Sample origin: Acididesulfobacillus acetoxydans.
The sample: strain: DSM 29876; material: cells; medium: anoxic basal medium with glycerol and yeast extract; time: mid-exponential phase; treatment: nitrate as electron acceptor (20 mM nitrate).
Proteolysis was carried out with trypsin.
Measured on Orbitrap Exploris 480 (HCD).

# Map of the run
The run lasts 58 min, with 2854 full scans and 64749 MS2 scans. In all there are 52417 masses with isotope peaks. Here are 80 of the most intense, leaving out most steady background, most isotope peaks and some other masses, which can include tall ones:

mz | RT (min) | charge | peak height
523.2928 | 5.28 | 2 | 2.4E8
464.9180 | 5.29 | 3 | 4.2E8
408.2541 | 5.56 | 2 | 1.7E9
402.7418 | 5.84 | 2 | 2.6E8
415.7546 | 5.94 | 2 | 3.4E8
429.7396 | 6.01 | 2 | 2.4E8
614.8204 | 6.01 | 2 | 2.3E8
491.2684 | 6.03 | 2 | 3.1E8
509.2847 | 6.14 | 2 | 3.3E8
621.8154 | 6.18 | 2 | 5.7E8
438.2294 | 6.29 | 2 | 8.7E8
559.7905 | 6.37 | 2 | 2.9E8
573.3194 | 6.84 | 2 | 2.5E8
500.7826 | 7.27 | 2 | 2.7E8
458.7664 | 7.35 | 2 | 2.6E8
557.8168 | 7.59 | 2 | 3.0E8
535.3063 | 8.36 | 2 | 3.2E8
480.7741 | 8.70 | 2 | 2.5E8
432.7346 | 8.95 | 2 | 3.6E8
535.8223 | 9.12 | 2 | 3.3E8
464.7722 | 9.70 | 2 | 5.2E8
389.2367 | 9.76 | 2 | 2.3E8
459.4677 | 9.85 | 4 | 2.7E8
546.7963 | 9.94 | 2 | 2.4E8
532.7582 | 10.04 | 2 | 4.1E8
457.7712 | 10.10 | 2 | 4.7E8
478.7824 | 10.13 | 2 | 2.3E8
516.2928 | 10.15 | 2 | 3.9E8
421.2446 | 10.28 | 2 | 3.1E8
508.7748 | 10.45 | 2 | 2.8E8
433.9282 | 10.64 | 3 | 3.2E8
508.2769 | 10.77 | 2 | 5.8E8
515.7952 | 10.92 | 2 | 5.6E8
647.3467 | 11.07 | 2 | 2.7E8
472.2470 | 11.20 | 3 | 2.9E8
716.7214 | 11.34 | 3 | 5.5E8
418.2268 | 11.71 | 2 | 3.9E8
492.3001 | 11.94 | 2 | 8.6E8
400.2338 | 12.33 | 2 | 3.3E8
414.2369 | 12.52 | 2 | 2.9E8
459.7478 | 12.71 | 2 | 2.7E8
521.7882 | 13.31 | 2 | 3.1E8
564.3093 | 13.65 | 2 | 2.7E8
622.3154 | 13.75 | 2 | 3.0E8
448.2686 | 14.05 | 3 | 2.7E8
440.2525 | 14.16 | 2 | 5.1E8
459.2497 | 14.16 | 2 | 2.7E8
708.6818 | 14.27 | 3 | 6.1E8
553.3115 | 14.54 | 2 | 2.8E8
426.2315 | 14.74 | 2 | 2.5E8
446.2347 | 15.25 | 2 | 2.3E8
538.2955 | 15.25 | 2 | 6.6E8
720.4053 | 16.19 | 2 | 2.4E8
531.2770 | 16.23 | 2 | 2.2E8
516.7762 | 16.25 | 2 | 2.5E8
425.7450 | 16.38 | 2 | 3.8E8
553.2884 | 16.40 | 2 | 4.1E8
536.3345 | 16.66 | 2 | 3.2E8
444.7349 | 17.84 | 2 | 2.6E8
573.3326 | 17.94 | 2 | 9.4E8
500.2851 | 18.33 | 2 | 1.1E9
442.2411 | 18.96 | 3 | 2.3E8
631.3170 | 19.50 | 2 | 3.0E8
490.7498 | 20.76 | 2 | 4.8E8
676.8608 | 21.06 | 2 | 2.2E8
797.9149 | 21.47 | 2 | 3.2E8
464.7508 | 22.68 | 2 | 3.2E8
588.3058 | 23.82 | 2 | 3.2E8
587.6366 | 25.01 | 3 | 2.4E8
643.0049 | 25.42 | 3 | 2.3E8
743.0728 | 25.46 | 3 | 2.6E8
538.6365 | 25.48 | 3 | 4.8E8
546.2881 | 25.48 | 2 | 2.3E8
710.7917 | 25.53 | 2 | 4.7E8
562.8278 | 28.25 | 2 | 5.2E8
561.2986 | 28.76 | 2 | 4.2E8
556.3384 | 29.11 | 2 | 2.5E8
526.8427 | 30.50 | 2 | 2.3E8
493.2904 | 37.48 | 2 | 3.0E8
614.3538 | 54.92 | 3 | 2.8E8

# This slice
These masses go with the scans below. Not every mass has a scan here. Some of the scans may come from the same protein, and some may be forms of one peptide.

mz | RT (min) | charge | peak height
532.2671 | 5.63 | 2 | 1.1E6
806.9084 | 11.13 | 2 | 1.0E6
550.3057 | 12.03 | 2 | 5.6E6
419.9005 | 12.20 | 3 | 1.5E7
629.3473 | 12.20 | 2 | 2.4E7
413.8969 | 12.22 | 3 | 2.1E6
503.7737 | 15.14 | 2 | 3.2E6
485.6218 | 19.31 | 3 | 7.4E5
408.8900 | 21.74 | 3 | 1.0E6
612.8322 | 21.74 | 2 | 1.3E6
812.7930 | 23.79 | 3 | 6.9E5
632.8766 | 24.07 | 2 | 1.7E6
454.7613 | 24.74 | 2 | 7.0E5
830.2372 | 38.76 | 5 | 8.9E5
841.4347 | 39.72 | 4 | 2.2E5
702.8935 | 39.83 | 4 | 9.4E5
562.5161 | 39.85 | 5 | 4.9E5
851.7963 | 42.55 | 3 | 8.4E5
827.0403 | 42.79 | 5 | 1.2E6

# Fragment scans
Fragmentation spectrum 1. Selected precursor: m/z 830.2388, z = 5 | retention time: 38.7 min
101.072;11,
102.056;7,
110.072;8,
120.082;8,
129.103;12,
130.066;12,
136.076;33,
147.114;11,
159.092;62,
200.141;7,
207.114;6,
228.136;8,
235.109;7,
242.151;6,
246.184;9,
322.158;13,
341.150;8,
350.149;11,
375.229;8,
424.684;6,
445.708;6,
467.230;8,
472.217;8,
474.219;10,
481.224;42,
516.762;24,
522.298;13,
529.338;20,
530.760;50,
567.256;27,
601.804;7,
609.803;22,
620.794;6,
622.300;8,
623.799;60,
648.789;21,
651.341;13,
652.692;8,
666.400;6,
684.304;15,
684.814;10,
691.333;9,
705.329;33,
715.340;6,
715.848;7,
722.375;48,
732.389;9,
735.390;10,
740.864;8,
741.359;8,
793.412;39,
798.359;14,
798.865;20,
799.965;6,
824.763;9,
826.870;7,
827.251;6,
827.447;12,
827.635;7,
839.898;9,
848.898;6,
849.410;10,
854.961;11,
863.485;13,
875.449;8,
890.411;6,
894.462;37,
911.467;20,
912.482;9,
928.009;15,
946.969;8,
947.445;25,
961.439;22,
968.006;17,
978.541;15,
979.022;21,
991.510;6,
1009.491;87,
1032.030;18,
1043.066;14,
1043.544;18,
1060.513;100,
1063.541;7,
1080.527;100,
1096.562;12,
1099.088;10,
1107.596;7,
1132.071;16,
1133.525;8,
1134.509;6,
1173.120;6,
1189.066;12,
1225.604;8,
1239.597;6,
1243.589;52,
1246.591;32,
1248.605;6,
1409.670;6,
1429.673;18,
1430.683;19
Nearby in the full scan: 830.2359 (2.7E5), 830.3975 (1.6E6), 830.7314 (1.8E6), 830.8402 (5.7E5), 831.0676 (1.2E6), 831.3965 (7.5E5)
Best match: LQEHQVLM[Oxidation]EDVQKGGLLQETEQDLLDKFSLHPLATK, 0.90
Peaks accounted for: 911.467 b16++ | 529.338 y5 | 1032.030 b18++ | 968.006 b17++ | 978.541 y17++ | 928.009 y16++ | 1043.066 y18++ | 863.485 y15++ | 129.103 y1-H2O | 1096.562 b19++ | 147.114 y1 | 101.072 imm Q | 854.961 y15-NH3++ | 735.390 b6 | 120.082 imm F | 110.072 imm H | 652.692 y17+++ | 102.056 imm E | 242.151 b2 | 666.400 y6
Probable co-eluting peptide: IPENPHDSAVWYADTAAEFEVK [z=3] - 246.184 y2 | 375.229 y3 | 522.298 y4 | 651.341 y5 | 722.375 y6 | 793.412 y7 | 890.411 b8 | 894.462 y8 | 961.439 b9 | 1009.491 y9 | 1060.513 b10 | 1080.527 y10 | 1243.589 y11 | 1246.591 b11 | 1429.673 y12

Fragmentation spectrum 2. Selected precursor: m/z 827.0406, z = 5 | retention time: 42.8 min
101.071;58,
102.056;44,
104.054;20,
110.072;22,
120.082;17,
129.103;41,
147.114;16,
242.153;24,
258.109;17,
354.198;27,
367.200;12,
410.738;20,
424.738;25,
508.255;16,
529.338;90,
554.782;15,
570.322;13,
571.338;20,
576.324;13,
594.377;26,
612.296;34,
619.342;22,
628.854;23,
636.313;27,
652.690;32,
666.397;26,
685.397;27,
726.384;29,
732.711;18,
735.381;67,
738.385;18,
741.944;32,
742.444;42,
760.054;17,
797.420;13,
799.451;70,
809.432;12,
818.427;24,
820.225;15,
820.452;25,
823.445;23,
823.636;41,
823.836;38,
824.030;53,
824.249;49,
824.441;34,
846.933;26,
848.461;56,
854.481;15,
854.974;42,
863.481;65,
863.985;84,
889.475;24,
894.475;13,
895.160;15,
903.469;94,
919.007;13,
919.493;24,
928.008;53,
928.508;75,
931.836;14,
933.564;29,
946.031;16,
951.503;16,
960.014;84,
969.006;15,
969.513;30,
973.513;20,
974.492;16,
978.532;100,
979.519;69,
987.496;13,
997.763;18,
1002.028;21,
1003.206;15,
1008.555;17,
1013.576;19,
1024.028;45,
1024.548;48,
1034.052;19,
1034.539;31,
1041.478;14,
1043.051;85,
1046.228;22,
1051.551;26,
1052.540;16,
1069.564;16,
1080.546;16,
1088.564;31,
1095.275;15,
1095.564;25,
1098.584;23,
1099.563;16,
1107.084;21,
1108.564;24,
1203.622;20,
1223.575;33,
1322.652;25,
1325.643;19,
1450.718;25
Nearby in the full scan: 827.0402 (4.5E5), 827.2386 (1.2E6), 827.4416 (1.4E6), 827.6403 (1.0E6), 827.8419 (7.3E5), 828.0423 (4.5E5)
Compared with scan 1, the neutral mass is about 15.99 Da lighter. Shared peaks include that scan's y1, y5, y6, y15++, y16++, y17++, y17+++ and y18++. Moved by the same mass, divided by the ion's charge: that scan's b16++ to 903.469, b17++ to 960.014, b18++ to 1024.028, b19++ to 1088.564.
Best match: LQEHQVLMEDVQKGGLLQETEQDLLDKFSLHPLATK, 0.99
Peaks accounted for: 978.532 y17++ | 903.469 b16++ | 529.338 y5 | 1043.051 y18++ | 863.985 y15++ 13C | 960.014 b17++ | 928.508 y16++ 13C | 799.451 y14++ | 979.519 b8 | 735.381 b6 | 863.481 y15++ | 101.071 imm Q | 848.461 b7 | 928.008 y16++ | 824.030 precursor-NH3^5 13C2 | 1024.028 b18++ | 102.056 imm E | 854.974 y15-NH3++ | 742.444 y13++ 13C | 129.103 y1-H2O | 823.636 precursor-NH3^5 | 823.836 precursor-NH3^5 13C | 612.296 b10++ | 1223.575 b10 | 741.944 y13++ | 652.690 y17+++ | 1088.564 b19++ | 1034.539 y18-NH3++ | 969.513 y17-H2O++ | 685.397 y12++ | 636.313 b5 | 666.397 y6 | 846.933 b15++ | 1051.551 y28+++ | 1450.718 b12 | 1322.652 b11 | 424.738 b7++ | 1108.564 b9 | 818.427 b14++ | 242.153 b2 | 919.493 y16-NH3++ | 823.445 precursor-H2O^5 | 1098.584 y19-NH3++ | 628.854 y11++ | 110.072 imm H | 1107.084 y19++ | 104.054 imm M | 1203.622 b21++ | 571.338 y10++ | 1013.576 y9 | 1034.052 y18-H2O++ | 738.385 y19+++ | 120.082 imm F | 258.109 internal QE | 1008.555 y27+++ | 951.503 b17-NH3++ | 147.114 y1 | 508.255 b4 | 554.782 b9++ | 854.481 y15-H2O++ | 919.007 y16-H2O++ | 894.475 y24+++
Probable co-eluting peptide: RGPIGIPELIDFEDESLETYGK [z=3] - 367.200 y3 | 594.377 b6 | 933.564 b9 | 1041.478 y9

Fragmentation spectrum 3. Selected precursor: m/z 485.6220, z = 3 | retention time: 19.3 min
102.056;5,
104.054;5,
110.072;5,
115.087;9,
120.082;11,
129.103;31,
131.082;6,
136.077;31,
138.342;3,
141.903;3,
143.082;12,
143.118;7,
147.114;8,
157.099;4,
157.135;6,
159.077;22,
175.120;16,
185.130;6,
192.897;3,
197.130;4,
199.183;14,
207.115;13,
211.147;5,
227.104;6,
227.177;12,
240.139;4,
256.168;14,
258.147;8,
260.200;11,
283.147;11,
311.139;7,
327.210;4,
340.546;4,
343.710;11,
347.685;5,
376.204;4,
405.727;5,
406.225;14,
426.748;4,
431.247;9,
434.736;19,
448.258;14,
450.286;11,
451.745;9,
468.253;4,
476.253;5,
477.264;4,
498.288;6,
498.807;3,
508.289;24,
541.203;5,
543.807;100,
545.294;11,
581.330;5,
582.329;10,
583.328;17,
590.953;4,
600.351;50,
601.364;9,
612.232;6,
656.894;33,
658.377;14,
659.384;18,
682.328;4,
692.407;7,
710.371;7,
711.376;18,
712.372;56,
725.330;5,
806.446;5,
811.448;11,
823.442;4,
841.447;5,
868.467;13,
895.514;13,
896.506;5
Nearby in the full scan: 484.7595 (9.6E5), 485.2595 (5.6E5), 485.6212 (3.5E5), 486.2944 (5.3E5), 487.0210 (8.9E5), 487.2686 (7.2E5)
Best match: AALIALTDRGGAVAR, 0.99
Peaks accounted for: 543.807 y11++ | 600.351 y12++ | 656.894 y13++ | 508.289 y10++ | 175.120 y1 | 256.168 b3 | 143.082 b2 | 343.710 y7++ | 115.087 a2 | 451.745 y9++ | 692.407 y14++

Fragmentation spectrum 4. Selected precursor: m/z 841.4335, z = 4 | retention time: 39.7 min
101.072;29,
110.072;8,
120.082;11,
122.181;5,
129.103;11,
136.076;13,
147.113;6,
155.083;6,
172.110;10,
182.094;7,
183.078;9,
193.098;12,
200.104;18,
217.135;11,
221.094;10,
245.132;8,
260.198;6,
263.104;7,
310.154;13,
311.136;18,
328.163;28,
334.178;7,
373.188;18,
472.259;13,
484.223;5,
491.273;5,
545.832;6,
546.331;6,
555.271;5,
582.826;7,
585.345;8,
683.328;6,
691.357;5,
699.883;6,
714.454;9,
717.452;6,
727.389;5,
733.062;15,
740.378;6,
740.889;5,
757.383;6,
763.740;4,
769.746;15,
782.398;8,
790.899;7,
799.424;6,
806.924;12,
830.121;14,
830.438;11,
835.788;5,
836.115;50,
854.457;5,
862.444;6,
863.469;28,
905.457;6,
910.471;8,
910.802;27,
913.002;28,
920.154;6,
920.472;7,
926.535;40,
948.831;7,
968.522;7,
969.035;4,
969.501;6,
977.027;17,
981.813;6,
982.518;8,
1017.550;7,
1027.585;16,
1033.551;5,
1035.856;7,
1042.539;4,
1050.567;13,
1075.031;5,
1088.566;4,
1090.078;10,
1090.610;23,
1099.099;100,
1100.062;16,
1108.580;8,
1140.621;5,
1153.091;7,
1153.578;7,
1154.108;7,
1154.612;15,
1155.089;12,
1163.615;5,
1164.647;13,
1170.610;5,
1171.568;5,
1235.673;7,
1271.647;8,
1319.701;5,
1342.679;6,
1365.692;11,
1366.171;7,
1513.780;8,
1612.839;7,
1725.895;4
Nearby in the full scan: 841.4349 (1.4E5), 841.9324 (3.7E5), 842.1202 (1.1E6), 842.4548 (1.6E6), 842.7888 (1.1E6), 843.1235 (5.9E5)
Best match: no reliable match
Some peaks fit a peptide that may have been co-isolated: QAQPFQVIVDYAHTPDGLANVLK [z=3] - 147.113 y1 | 200.104 b2 | 260.198 y2 | 328.163 b3 | 714.454 y7 | 926.535 y9 | 1027.585 y10 | 1235.673 y12 | 1612.839 y15

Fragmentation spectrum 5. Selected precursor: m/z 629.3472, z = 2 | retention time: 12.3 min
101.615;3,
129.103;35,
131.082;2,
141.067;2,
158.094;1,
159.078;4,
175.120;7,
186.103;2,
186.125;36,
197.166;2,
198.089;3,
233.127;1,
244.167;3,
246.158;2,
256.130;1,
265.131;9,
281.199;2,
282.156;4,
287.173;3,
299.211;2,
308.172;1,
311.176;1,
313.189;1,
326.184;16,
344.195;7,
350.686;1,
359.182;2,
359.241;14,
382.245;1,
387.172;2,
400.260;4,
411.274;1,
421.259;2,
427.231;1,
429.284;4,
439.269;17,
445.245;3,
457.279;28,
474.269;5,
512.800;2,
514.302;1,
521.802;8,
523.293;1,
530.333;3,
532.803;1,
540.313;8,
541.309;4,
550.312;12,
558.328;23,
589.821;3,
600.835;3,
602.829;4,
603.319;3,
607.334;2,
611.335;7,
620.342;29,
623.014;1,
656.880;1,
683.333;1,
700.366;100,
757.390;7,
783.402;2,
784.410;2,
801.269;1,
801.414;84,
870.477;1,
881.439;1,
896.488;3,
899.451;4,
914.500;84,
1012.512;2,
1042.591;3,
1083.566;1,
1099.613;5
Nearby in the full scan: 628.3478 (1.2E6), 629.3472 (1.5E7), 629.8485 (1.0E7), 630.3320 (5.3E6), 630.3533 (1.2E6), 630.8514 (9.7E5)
Best match: GTGKLTPEDIAR, 0.99
Peaks accounted for: 700.366 y6 | 801.414 y7 | 914.500 y8 | 186.125 internal GK | 620.342 precursor-H2O++ | 457.279 b5 | 558.328 b6 | 439.269 b5-H2O | 326.184 b4-H2O | 359.241 y3 | 550.312 y10++ | 521.802 y9++ | 540.313 b6-H2O | 344.195 b4 | 175.120 y1 | 474.269 y4 | 1099.613 y10 | 429.284 a5 | 400.260 internal TGKL | 899.451 b9 | 159.078 b2 | 603.319 y5 | 896.488 y8-H2O | 600.835 y11++ | 1042.591 y9 | 198.089 b3-H2O | 287.173 internal TGK | 530.333 a6 | 246.158 y2 | 131.082 a2 | 512.800 y9-H2O++ | 299.211 internal GKL | 783.402 y7-H2O | 141.067 b2-H2O | 683.333 y6-NH3 | 350.686 y6++ | 881.439 b9-H2O | 1083.566 b11 | 158.094 y1-NH3

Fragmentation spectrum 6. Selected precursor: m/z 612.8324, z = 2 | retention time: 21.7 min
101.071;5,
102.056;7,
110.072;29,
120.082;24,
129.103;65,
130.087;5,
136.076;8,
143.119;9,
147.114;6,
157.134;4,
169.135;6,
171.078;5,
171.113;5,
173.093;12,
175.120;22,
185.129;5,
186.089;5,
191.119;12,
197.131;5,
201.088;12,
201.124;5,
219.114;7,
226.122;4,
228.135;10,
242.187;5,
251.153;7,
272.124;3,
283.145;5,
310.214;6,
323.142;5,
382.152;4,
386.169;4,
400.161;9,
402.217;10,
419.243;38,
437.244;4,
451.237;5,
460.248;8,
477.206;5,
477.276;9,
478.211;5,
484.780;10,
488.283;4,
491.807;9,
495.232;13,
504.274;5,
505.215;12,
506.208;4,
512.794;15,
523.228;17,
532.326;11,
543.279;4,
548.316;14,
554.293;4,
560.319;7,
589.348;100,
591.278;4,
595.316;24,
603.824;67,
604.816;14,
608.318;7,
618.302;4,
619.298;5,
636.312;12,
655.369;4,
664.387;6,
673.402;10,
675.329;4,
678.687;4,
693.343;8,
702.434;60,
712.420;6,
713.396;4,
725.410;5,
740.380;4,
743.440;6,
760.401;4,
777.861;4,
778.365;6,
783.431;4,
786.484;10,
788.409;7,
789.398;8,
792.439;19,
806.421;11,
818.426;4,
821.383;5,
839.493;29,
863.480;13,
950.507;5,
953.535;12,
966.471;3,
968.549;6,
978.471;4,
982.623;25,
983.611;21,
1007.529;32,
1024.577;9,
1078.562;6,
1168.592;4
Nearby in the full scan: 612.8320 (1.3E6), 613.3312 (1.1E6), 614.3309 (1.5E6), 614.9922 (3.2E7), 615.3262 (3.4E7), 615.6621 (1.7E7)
Best match: EAANHLGLPFR, 0.99
Peaks accounted for: 589.348 y5 | 603.824 precursor-H2O++ | 702.434 y6 | 419.243 y3 | 110.072 imm H | 839.493 y7 | 120.082 imm F | 175.120 y1 | 523.228 b5 | 512.794 y9++ | 548.316 y10++ | 495.232 a5 | 505.215 b5-H2O | 636.312 b6 | 953.535 y8 | 173.093 a2 | 201.088 b2 | 532.326 y4 | 806.421 b8 | 402.217 y3-NH3 | 1024.577 y9 | 477.276 y8++ | 143.119 internal LG-CO | 789.398 b8-NH3 | 693.343 b7 | 102.056 a1 | 251.153 internal HL | 788.409 b8-H2O | 608.318 a6 | 504.274 y9-NH3++ | 186.089 internal AN | 171.113 internal LG | 506.208 b5-NH3 | 386.169 b4 | 675.329 b7-H2O | 618.302 b6-H2O | 272.124 b3
Probable co-eluting peptide: FAGSAGAQVYVR [z=2] - 219.114 b2 | 792.439 y7 | 863.480 y8 | 950.507 y9 | 1007.529 y10 | 1078.562 y11

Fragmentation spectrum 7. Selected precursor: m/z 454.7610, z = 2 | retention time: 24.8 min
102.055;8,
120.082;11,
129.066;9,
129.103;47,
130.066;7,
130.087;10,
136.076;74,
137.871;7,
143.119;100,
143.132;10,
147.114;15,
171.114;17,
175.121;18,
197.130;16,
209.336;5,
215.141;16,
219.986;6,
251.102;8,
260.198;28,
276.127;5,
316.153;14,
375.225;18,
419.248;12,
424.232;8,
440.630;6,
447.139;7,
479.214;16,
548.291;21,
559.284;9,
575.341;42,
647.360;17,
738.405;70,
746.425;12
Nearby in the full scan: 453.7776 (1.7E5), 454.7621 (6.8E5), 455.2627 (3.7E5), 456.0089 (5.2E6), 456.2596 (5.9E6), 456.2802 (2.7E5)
Best match: GLYSIDLK, 0.98
Peaks accounted for: 143.119 a2 | 136.076 imm Y | 738.405 y6 | 129.103 y1-H2O | 575.341 y5 | 260.198 y2 | 375.225 y3 | 171.114 b2 | 479.214 internal YSID | 147.114 y1 | 316.153 internal SID | 130.087 y1-NH3 | 251.102 internal YS

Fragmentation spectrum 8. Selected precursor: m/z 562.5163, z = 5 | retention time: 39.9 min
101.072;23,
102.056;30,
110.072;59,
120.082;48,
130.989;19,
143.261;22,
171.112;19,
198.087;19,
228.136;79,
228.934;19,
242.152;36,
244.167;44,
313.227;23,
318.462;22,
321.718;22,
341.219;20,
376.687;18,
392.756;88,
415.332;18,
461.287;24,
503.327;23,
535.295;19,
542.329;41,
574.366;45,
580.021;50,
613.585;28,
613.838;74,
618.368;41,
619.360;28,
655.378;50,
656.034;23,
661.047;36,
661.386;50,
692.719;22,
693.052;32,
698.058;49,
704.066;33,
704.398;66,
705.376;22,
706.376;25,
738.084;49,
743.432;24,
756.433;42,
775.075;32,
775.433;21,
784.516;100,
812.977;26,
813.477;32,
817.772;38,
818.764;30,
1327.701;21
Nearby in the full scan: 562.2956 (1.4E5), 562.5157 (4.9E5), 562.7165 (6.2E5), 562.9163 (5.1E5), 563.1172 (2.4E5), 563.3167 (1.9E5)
Best match: GGLLQETEQDLLDKFSLHPLATKVR, 0.99
Peaks accounted for: 784.516 y7 | 392.756 y7++ | 228.136 b3 | 704.398 y18+++ 13C | 110.072 imm H | 661.386 y17+++ 13C | 580.021 y15+++ | 120.082 imm F | 574.366 y5 | 756.433 y13++ | 618.368 y16+++ | 542.329 y14+++ | 661.047 y17+++ | 242.152 internal LQ | 704.066 y18+++ | 813.477 y14++ 13C | 102.056 imm E | 812.977 y14++ | 461.287 y8++ | 313.227 a4 | 101.072 imm Q | 503.327 y4 | 341.219 b4 | 171.112 internal GL

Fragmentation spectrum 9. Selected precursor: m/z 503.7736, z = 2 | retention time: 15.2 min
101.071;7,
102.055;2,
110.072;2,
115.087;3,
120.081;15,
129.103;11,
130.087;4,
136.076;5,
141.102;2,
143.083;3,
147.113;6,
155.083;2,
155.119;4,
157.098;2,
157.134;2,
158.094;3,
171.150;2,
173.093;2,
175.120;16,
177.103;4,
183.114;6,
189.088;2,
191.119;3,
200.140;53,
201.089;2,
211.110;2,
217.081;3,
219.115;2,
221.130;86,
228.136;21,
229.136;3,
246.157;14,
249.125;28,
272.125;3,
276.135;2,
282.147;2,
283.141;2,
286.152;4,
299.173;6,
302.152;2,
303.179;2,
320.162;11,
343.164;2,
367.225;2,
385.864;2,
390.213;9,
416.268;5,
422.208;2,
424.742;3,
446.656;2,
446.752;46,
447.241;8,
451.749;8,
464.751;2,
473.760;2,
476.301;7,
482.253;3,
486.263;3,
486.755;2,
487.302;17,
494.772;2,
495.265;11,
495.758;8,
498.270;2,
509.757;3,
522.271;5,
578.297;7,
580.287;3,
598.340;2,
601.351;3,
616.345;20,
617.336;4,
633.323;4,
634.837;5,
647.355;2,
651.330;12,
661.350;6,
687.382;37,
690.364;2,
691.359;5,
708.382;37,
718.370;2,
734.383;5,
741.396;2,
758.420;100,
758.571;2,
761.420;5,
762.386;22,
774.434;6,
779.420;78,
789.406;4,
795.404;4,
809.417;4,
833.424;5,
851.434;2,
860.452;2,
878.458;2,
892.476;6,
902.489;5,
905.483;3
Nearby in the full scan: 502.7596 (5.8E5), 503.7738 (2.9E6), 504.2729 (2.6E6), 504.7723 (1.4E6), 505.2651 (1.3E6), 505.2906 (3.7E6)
Best match: TFAAEAIQR, 0.99
Peaks accounted for: 758.420 y7 | 221.130 a2 | 687.382 y6 | 249.125 b2 | 616.345 y5 | 487.302 y4 | 175.120 y1 | 120.081 imm F | 320.162 b3 | 101.071 imm Q | 416.268 y3 | 286.152 y2-NH3 | 272.125 internal AAE | 905.483 y8 | 158.094 y1-NH3 | 343.164 internal AAEA | 303.179 y2 | 302.152 b3-H2O | 741.396 y7-NH3 | 102.055 imm E | 598.340 y5-H2O

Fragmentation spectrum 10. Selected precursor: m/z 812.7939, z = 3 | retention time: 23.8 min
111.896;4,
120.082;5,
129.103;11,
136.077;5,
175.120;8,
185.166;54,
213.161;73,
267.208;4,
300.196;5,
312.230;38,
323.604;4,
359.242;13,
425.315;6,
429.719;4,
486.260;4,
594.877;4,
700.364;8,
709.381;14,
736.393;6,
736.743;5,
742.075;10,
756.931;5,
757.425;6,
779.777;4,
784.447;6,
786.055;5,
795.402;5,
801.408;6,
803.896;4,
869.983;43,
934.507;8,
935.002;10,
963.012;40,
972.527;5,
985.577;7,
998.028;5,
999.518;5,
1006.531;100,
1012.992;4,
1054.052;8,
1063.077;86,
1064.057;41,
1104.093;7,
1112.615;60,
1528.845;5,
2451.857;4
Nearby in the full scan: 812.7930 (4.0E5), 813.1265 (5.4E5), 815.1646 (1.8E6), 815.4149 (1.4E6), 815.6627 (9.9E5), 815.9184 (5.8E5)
Against scan 5, the neutral mass is about 1178.68 Da heavier. Recurring here: scan 5's y1, y3, y6 and y7.
Best match: VIVLSGEPEVRGTGKLTPEDIAR, 0.99
Peaks accounted for: 1006.531 y19++ | 1063.077 y20++ | 213.161 b2 | 1112.615 y21++ | 185.166 a2 | 869.983 y16++ | 963.012 y18++ | 312.230 b3 | 359.242 y3 | 742.075 y21+++ | 935.002 y17++ 13C | 700.364 y6 | 175.120 y1 | 934.507 y17++ | 1054.052 y20-H2O++ | 1104.093 y21-NH3++ | 425.315 b4 | 757.425 y14++ 13C | 801.408 y7 | 756.931 y14++ | 300.196 internal VLS | 998.028 y19-NH3++

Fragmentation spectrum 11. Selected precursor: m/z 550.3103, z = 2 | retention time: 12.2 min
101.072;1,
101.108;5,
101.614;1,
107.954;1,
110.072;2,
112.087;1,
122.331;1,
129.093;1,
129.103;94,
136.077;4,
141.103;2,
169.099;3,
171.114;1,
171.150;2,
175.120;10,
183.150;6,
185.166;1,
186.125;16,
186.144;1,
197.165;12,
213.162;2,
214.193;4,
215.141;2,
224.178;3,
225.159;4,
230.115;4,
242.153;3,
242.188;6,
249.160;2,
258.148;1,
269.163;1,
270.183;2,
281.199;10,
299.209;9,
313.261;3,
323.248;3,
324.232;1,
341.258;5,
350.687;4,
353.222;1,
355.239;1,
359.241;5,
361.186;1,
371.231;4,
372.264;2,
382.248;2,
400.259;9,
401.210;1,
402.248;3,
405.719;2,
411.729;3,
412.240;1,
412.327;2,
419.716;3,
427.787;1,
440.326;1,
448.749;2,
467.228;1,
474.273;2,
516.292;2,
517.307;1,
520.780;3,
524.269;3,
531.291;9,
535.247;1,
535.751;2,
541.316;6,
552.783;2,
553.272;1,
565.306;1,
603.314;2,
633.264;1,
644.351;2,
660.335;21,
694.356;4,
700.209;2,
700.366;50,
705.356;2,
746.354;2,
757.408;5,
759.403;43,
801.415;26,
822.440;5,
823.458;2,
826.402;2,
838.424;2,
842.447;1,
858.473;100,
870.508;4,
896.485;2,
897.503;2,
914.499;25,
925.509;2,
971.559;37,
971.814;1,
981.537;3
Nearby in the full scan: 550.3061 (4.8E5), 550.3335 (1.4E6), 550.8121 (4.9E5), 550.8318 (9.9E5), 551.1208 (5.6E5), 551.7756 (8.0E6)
Relative to scan 5, this peptide measures about 158.07 Da lighter. The peaks in common include scan 5's y1, y3, y4, y5, y6, y6++, y7 and y8. Moved by the same mass: that scan's b4 to 186.125 (b2 here), b5 to 299.209 (b3 here), b6 to 400.259 (b4 here), b11 to 925.509 (b9 here).
Best match: GKLTPEDIAR, 0.99
Peaks accounted for: 700.366 y6 | 801.415 y7 | 914.499 y8 | 186.125 b2 | 175.120 y1 | 281.199 b3-H2O | 299.209 b3 | 400.259 b4 | 101.108 imm K | 359.241 y3 | 350.687 y6++ | 169.099 b2-NH3 | 382.248 b4-H2O | 249.160 b5++ | 372.264 a4 | 897.503 a9 | 448.749 y8-H2O++ | 474.273 y4 | 603.314 y5 | 925.509 b9 | 896.485 y8-H2O | 401.210 y7++ | 112.087 imm R-NH3

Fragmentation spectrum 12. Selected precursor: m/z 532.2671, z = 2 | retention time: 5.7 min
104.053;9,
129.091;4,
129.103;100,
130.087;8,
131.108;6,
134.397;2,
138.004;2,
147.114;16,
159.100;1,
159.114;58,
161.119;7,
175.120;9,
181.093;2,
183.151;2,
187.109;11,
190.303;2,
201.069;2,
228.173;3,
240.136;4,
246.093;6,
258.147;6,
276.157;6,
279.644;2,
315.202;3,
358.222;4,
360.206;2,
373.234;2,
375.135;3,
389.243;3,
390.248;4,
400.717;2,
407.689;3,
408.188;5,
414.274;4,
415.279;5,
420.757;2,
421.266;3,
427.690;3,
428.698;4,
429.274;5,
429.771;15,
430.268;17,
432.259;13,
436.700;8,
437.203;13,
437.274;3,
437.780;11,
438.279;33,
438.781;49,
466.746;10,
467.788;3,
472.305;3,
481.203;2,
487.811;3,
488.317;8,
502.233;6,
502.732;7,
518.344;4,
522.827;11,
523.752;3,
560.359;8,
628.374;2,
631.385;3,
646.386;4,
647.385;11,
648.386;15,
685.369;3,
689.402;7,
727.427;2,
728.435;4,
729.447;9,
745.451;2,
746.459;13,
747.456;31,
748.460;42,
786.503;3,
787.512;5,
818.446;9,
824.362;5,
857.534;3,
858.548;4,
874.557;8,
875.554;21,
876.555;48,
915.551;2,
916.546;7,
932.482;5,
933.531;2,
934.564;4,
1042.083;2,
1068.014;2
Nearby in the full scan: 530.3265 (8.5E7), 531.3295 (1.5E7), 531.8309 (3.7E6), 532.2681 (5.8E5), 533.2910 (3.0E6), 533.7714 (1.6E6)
Best match: MNEEKGLSR, 0.90
Peaks accounted for: 432.259 y4 | 466.746 y8++ | 175.120 y1 | 104.053 imm M | 818.446 y7 | 560.359 y5 | 436.700 b8-NH3++ | 689.402 y6 | 246.093 b2 | 932.482 y8 | 523.752 precursor-NH3++ | 375.135 b3 | 400.717 y7-H2O++

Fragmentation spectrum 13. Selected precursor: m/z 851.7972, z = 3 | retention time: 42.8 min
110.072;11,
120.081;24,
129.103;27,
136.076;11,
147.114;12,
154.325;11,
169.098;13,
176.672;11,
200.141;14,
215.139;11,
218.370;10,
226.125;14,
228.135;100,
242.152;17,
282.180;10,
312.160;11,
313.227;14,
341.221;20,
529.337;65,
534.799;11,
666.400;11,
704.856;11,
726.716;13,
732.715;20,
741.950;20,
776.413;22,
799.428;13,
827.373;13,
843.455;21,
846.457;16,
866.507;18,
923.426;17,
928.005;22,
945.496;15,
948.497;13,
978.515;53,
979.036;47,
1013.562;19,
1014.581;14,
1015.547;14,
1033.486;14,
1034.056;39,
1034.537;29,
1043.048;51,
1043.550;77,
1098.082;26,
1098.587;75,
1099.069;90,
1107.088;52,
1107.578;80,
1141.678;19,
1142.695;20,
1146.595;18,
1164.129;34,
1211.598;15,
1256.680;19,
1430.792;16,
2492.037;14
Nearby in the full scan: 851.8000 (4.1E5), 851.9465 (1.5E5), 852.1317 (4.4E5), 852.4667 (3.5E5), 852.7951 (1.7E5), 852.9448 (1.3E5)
Against scan 8, the neutral mass is about 255.18 Da lighter. Recurring here: scan 8's b3 and b4. Moved by the same mass: that scan's y7 to 529.337 (y5 here).
Best match: GGLLQETEQDLLDKFSLHPLATK, 0.99
Peaks accounted for: 228.135 b3 | 1043.550 y18++ 13C | 529.337 y5 | 978.515 y17++ | 1107.088 y19++ | 1043.048 y18++ | 1034.056 y18-H2O++ | 1034.537 y18-NH3++ | 129.103 y1-H2O | 1098.082 y19-H2O++ | 120.081 imm F | 928.005 y16++ | 741.950 y13++ | 341.221 b4 | 1256.680 y11 | 1141.678 y10 | 1013.562 y9 | 866.507 y8 | 242.152 internal LQ | 313.227 a4 | 200.141 a3 | 147.114 y1 | 666.400 y6 | 110.072 imm H | 282.180 internal PLA

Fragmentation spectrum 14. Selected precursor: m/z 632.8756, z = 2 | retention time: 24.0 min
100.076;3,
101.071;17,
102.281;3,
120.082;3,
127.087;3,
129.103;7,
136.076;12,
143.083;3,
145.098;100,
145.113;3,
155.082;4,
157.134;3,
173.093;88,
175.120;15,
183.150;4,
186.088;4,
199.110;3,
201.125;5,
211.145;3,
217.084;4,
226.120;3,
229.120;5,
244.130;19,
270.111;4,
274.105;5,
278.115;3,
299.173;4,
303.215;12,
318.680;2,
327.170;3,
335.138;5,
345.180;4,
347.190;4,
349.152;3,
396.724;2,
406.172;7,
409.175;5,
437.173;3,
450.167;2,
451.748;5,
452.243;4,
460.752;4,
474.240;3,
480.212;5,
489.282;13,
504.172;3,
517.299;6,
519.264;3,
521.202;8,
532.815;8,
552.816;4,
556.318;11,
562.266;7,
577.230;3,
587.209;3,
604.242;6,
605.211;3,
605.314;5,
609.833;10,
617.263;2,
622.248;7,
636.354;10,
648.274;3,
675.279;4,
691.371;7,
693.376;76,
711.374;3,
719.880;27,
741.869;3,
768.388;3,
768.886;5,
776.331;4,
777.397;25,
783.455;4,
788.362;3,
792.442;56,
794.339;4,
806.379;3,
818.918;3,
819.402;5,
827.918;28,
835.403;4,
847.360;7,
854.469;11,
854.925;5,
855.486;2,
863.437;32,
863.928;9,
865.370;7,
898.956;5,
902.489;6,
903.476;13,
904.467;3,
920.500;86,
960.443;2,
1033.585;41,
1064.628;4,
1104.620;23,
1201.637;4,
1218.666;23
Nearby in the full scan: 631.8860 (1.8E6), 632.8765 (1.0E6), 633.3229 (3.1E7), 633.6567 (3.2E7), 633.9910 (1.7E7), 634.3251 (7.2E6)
Best match: VTPLANLPAVNR, 0.90
Peaks accounted for: 175.120 y1 | 556.318 y5 | 532.815 y10++ | 201.125 b2 | 1064.628 y10 | 783.455 y7
Probable co-eluting peptide: TAATDGYNAIQVGFGEKR [z=3] - 173.093 b2 | 244.130 b3 | 303.215 y2 | 345.180 b4 | 489.282 y4 | 636.354 y5 | 693.376 y6 | 792.442 y7 | 794.339 b8 | 865.370 b9 | 920.500 y8 | 1033.585 y9 | 1104.620 y10 | 1218.666 y11

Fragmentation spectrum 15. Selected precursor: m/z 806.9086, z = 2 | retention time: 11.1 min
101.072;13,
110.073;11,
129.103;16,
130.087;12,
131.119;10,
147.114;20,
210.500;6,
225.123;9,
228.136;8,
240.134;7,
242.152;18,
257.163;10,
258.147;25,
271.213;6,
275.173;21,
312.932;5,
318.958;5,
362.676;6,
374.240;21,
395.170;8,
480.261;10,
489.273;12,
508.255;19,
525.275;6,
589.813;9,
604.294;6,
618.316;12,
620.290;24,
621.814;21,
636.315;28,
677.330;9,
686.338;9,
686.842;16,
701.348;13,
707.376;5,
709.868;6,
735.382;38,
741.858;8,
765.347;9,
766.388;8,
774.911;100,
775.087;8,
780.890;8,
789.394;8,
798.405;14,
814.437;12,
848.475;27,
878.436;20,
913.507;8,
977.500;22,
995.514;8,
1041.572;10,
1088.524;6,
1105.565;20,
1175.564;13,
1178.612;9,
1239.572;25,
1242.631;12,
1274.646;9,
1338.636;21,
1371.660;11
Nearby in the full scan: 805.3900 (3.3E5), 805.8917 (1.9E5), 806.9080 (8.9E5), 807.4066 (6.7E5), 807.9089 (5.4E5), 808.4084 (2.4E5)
Compared with scan 1, the neutral mass is about 2534.35 Da lighter. Recurring here: that scan's b2, b6 and y1.
Best match: LQEHQVLM[Oxidation]EDVQK, 0.99
Peaks accounted for: 774.911 precursor-CH4SO++ | 735.382 b6 | 636.315 b5 | 848.475 b7 | 1239.572 b10 | 258.147 y2-NH3 | 620.290 b10++ | 977.500 y8 | 1338.636 b11 | 374.240 y3 | 621.814 y10++ | 275.173 y2 | 1105.565 y9 | 147.114 y1 | 878.436 y7 | 508.255 b4 | 242.152 b2 | 129.103 y1-H2O | 798.405 precursor-NH3++ | 701.348 y6-CH4SO | 101.072 imm Q | 814.437 y7-CH4SO | 618.316 y5 | 1242.631 y10 | 130.087 y1-NH3 | 489.273 y4 | 1371.660 y11 | 110.073 imm H | 257.163 y2-H2O | 1041.572 y9-CH4SO | 480.261 a4 | 225.123 b2-NH3 | 589.813 y10-CH4SO++ | 765.347 y6 | 1274.646 b11-CH4SO | 677.330 y11-H2O++ | 686.338 y11++ | 995.514 b8 | 741.858 y12-NH3++ | 395.170 internal QEH | 913.507 y8-CH4SO | 228.136 internal QV | 1088.524 y9-NH3

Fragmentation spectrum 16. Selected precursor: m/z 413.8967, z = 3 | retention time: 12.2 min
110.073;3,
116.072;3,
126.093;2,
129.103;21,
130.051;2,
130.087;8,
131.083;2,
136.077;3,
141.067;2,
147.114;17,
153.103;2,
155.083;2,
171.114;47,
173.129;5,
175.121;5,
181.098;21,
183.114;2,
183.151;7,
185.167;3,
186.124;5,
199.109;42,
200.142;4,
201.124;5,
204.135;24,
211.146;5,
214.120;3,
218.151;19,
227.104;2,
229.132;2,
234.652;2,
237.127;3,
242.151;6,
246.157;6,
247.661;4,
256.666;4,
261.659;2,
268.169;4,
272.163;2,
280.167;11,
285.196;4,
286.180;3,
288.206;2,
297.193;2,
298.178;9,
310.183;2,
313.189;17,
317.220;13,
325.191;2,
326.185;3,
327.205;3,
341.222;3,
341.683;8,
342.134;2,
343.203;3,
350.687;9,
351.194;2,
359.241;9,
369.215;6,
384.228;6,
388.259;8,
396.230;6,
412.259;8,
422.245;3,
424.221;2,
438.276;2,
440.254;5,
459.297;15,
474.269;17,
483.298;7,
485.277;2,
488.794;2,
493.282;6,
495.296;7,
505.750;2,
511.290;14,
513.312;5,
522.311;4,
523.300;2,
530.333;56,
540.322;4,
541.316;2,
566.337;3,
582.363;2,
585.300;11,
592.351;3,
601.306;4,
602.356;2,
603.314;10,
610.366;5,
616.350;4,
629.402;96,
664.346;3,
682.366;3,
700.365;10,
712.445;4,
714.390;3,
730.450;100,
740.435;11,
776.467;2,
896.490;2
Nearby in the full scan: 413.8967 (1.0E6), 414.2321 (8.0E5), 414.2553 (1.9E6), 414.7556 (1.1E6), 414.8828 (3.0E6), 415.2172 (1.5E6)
Best match: GTGKLT[Dehydrated]PEDIAR, 0.25; alternatively GT[Dehydrated]GKLTPEDIAR, 0.15
Positional isomers that this scan does not fully resolve.
Peaks accounted for (top candidate): 474.269 y4 | 585.300 y5-H2O | 603.314 y5 | 700.365 y6 | 359.241 y3 | 350.687 y6++ | 341.683 y6-H2O++ | 246.157 y2 | 440.254 b5-NH3 | 175.121 y1 | 540.322 b6 | 522.311 b6-H2O | 326.185 b4-H2O | 310.183 b7-H2O++ | 261.659 b6-H2O++ | 141.067 b2-H2O | 131.083 a2 | 229.132 y2-NH3 | 896.490 y8

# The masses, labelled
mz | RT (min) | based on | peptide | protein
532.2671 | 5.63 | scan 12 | MNEEKGLSR | Cobalamin biosynthesis protein CbiG (A0A8S0Y3B3)
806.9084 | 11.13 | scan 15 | LQEHQVLM[Oxidation]EDVQK | 2Fe-2S ferredoxin-type iron-sulfur binding domain protein (A0A8S0WPD4)
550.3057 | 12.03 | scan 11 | GKLTPEDIAR | 2Fe-2S ferredoxin-type iron-sulfur binding domain protein (A0A8S0WPD4)
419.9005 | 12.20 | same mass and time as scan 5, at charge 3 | GTGKLTPEDIAR | 2Fe-2S ferredoxin-type iron-sulfur binding domain protein (A0A8S0WPD4)
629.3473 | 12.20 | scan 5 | GTGKLTPEDIAR | 2Fe-2S ferredoxin-type iron-sulfur binding domain protein (A0A8S0WPD4)
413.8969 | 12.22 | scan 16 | GTGKLT[Dehydrated]PEDIAR (only a guess) | 2Fe-2S ferredoxin-type iron-sulfur binding domain protein (A0A8S0WPD4), if the peptide is right
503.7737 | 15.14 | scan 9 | TFAAEAIQR | Cobalamin biosynthesis protein CbiG (A0A8S0Y3B3)
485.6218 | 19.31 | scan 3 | AALIALTDRGGAVAR | Cobalamin biosynthesis protein CbiG (A0A8S0Y3B3)
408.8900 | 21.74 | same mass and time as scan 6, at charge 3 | EAANHLGLPFR | Cobalamin biosynthesis protein CbiG (A0A8S0Y3B3)
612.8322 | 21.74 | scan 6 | EAANHLGLPFR | Cobalamin biosynthesis protein CbiG (A0A8S0Y3B3)
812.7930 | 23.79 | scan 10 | VIVLSGEPEVRGTGKLTPEDIAR | 2Fe-2S ferredoxin-type iron-sulfur binding domain protein (A0A8S0WPD4)
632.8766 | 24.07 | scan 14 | VTPLANLPAVNR | Cobalamin biosynthesis protein CbiG (A0A8S0Y3B3)
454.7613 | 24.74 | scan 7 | GLYSIDLK | Cobalamin biosynthesis protein CbiG (A0A8S0Y3B3)
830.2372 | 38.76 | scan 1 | LQEHQVLM[Oxidation]EDVQKGGLLQETEQDLLDKFSLHPLATK | 2Fe-2S ferredoxin-type iron-sulfur binding domain protein (A0A8S0WPD4)
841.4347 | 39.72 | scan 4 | unassigned | -
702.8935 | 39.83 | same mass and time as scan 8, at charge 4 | GGLLQETEQDLLDKFSLHPLATKVR | 2Fe-2S ferredoxin-type iron-sulfur binding domain protein (A0A8S0WPD4)
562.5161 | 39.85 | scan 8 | GGLLQETEQDLLDKFSLHPLATKVR | 2Fe-2S ferredoxin-type iron-sulfur binding domain protein (A0A8S0WPD4)
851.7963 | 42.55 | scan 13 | GGLLQETEQDLLDKFSLHPLATK | 2Fe-2S ferredoxin-type iron-sulfur binding domain protein (A0A8S0WPD4)
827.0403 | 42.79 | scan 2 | LQEHQVLMEDVQKGGLLQETEQDLLDKFSLHPLATK | 2Fe-2S ferredoxin-type iron-sulfur binding domain protein (A0A8S0WPD4)

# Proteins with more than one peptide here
- Scans 1, 2, 5, 8, 10, 11, 13 and 15: 7 peptides of 2Fe-2S ferredoxin-type iron-sulfur binding domain protein (DEACI_1302, A0A8S0WPD4). These scans cover residues 49-71 and 95-132 of its 638 residues. Scan 16 may belong here too.
- Scans 3, 6, 7, 9, 12 and 14: 6 peptides of Cobalamin biosynthesis protein CbiG (DEACI_2576, A0A8S0Y3B3). These scans cover residues 3-17, 149-160, 339-346 and 354-382 of its 440 residues.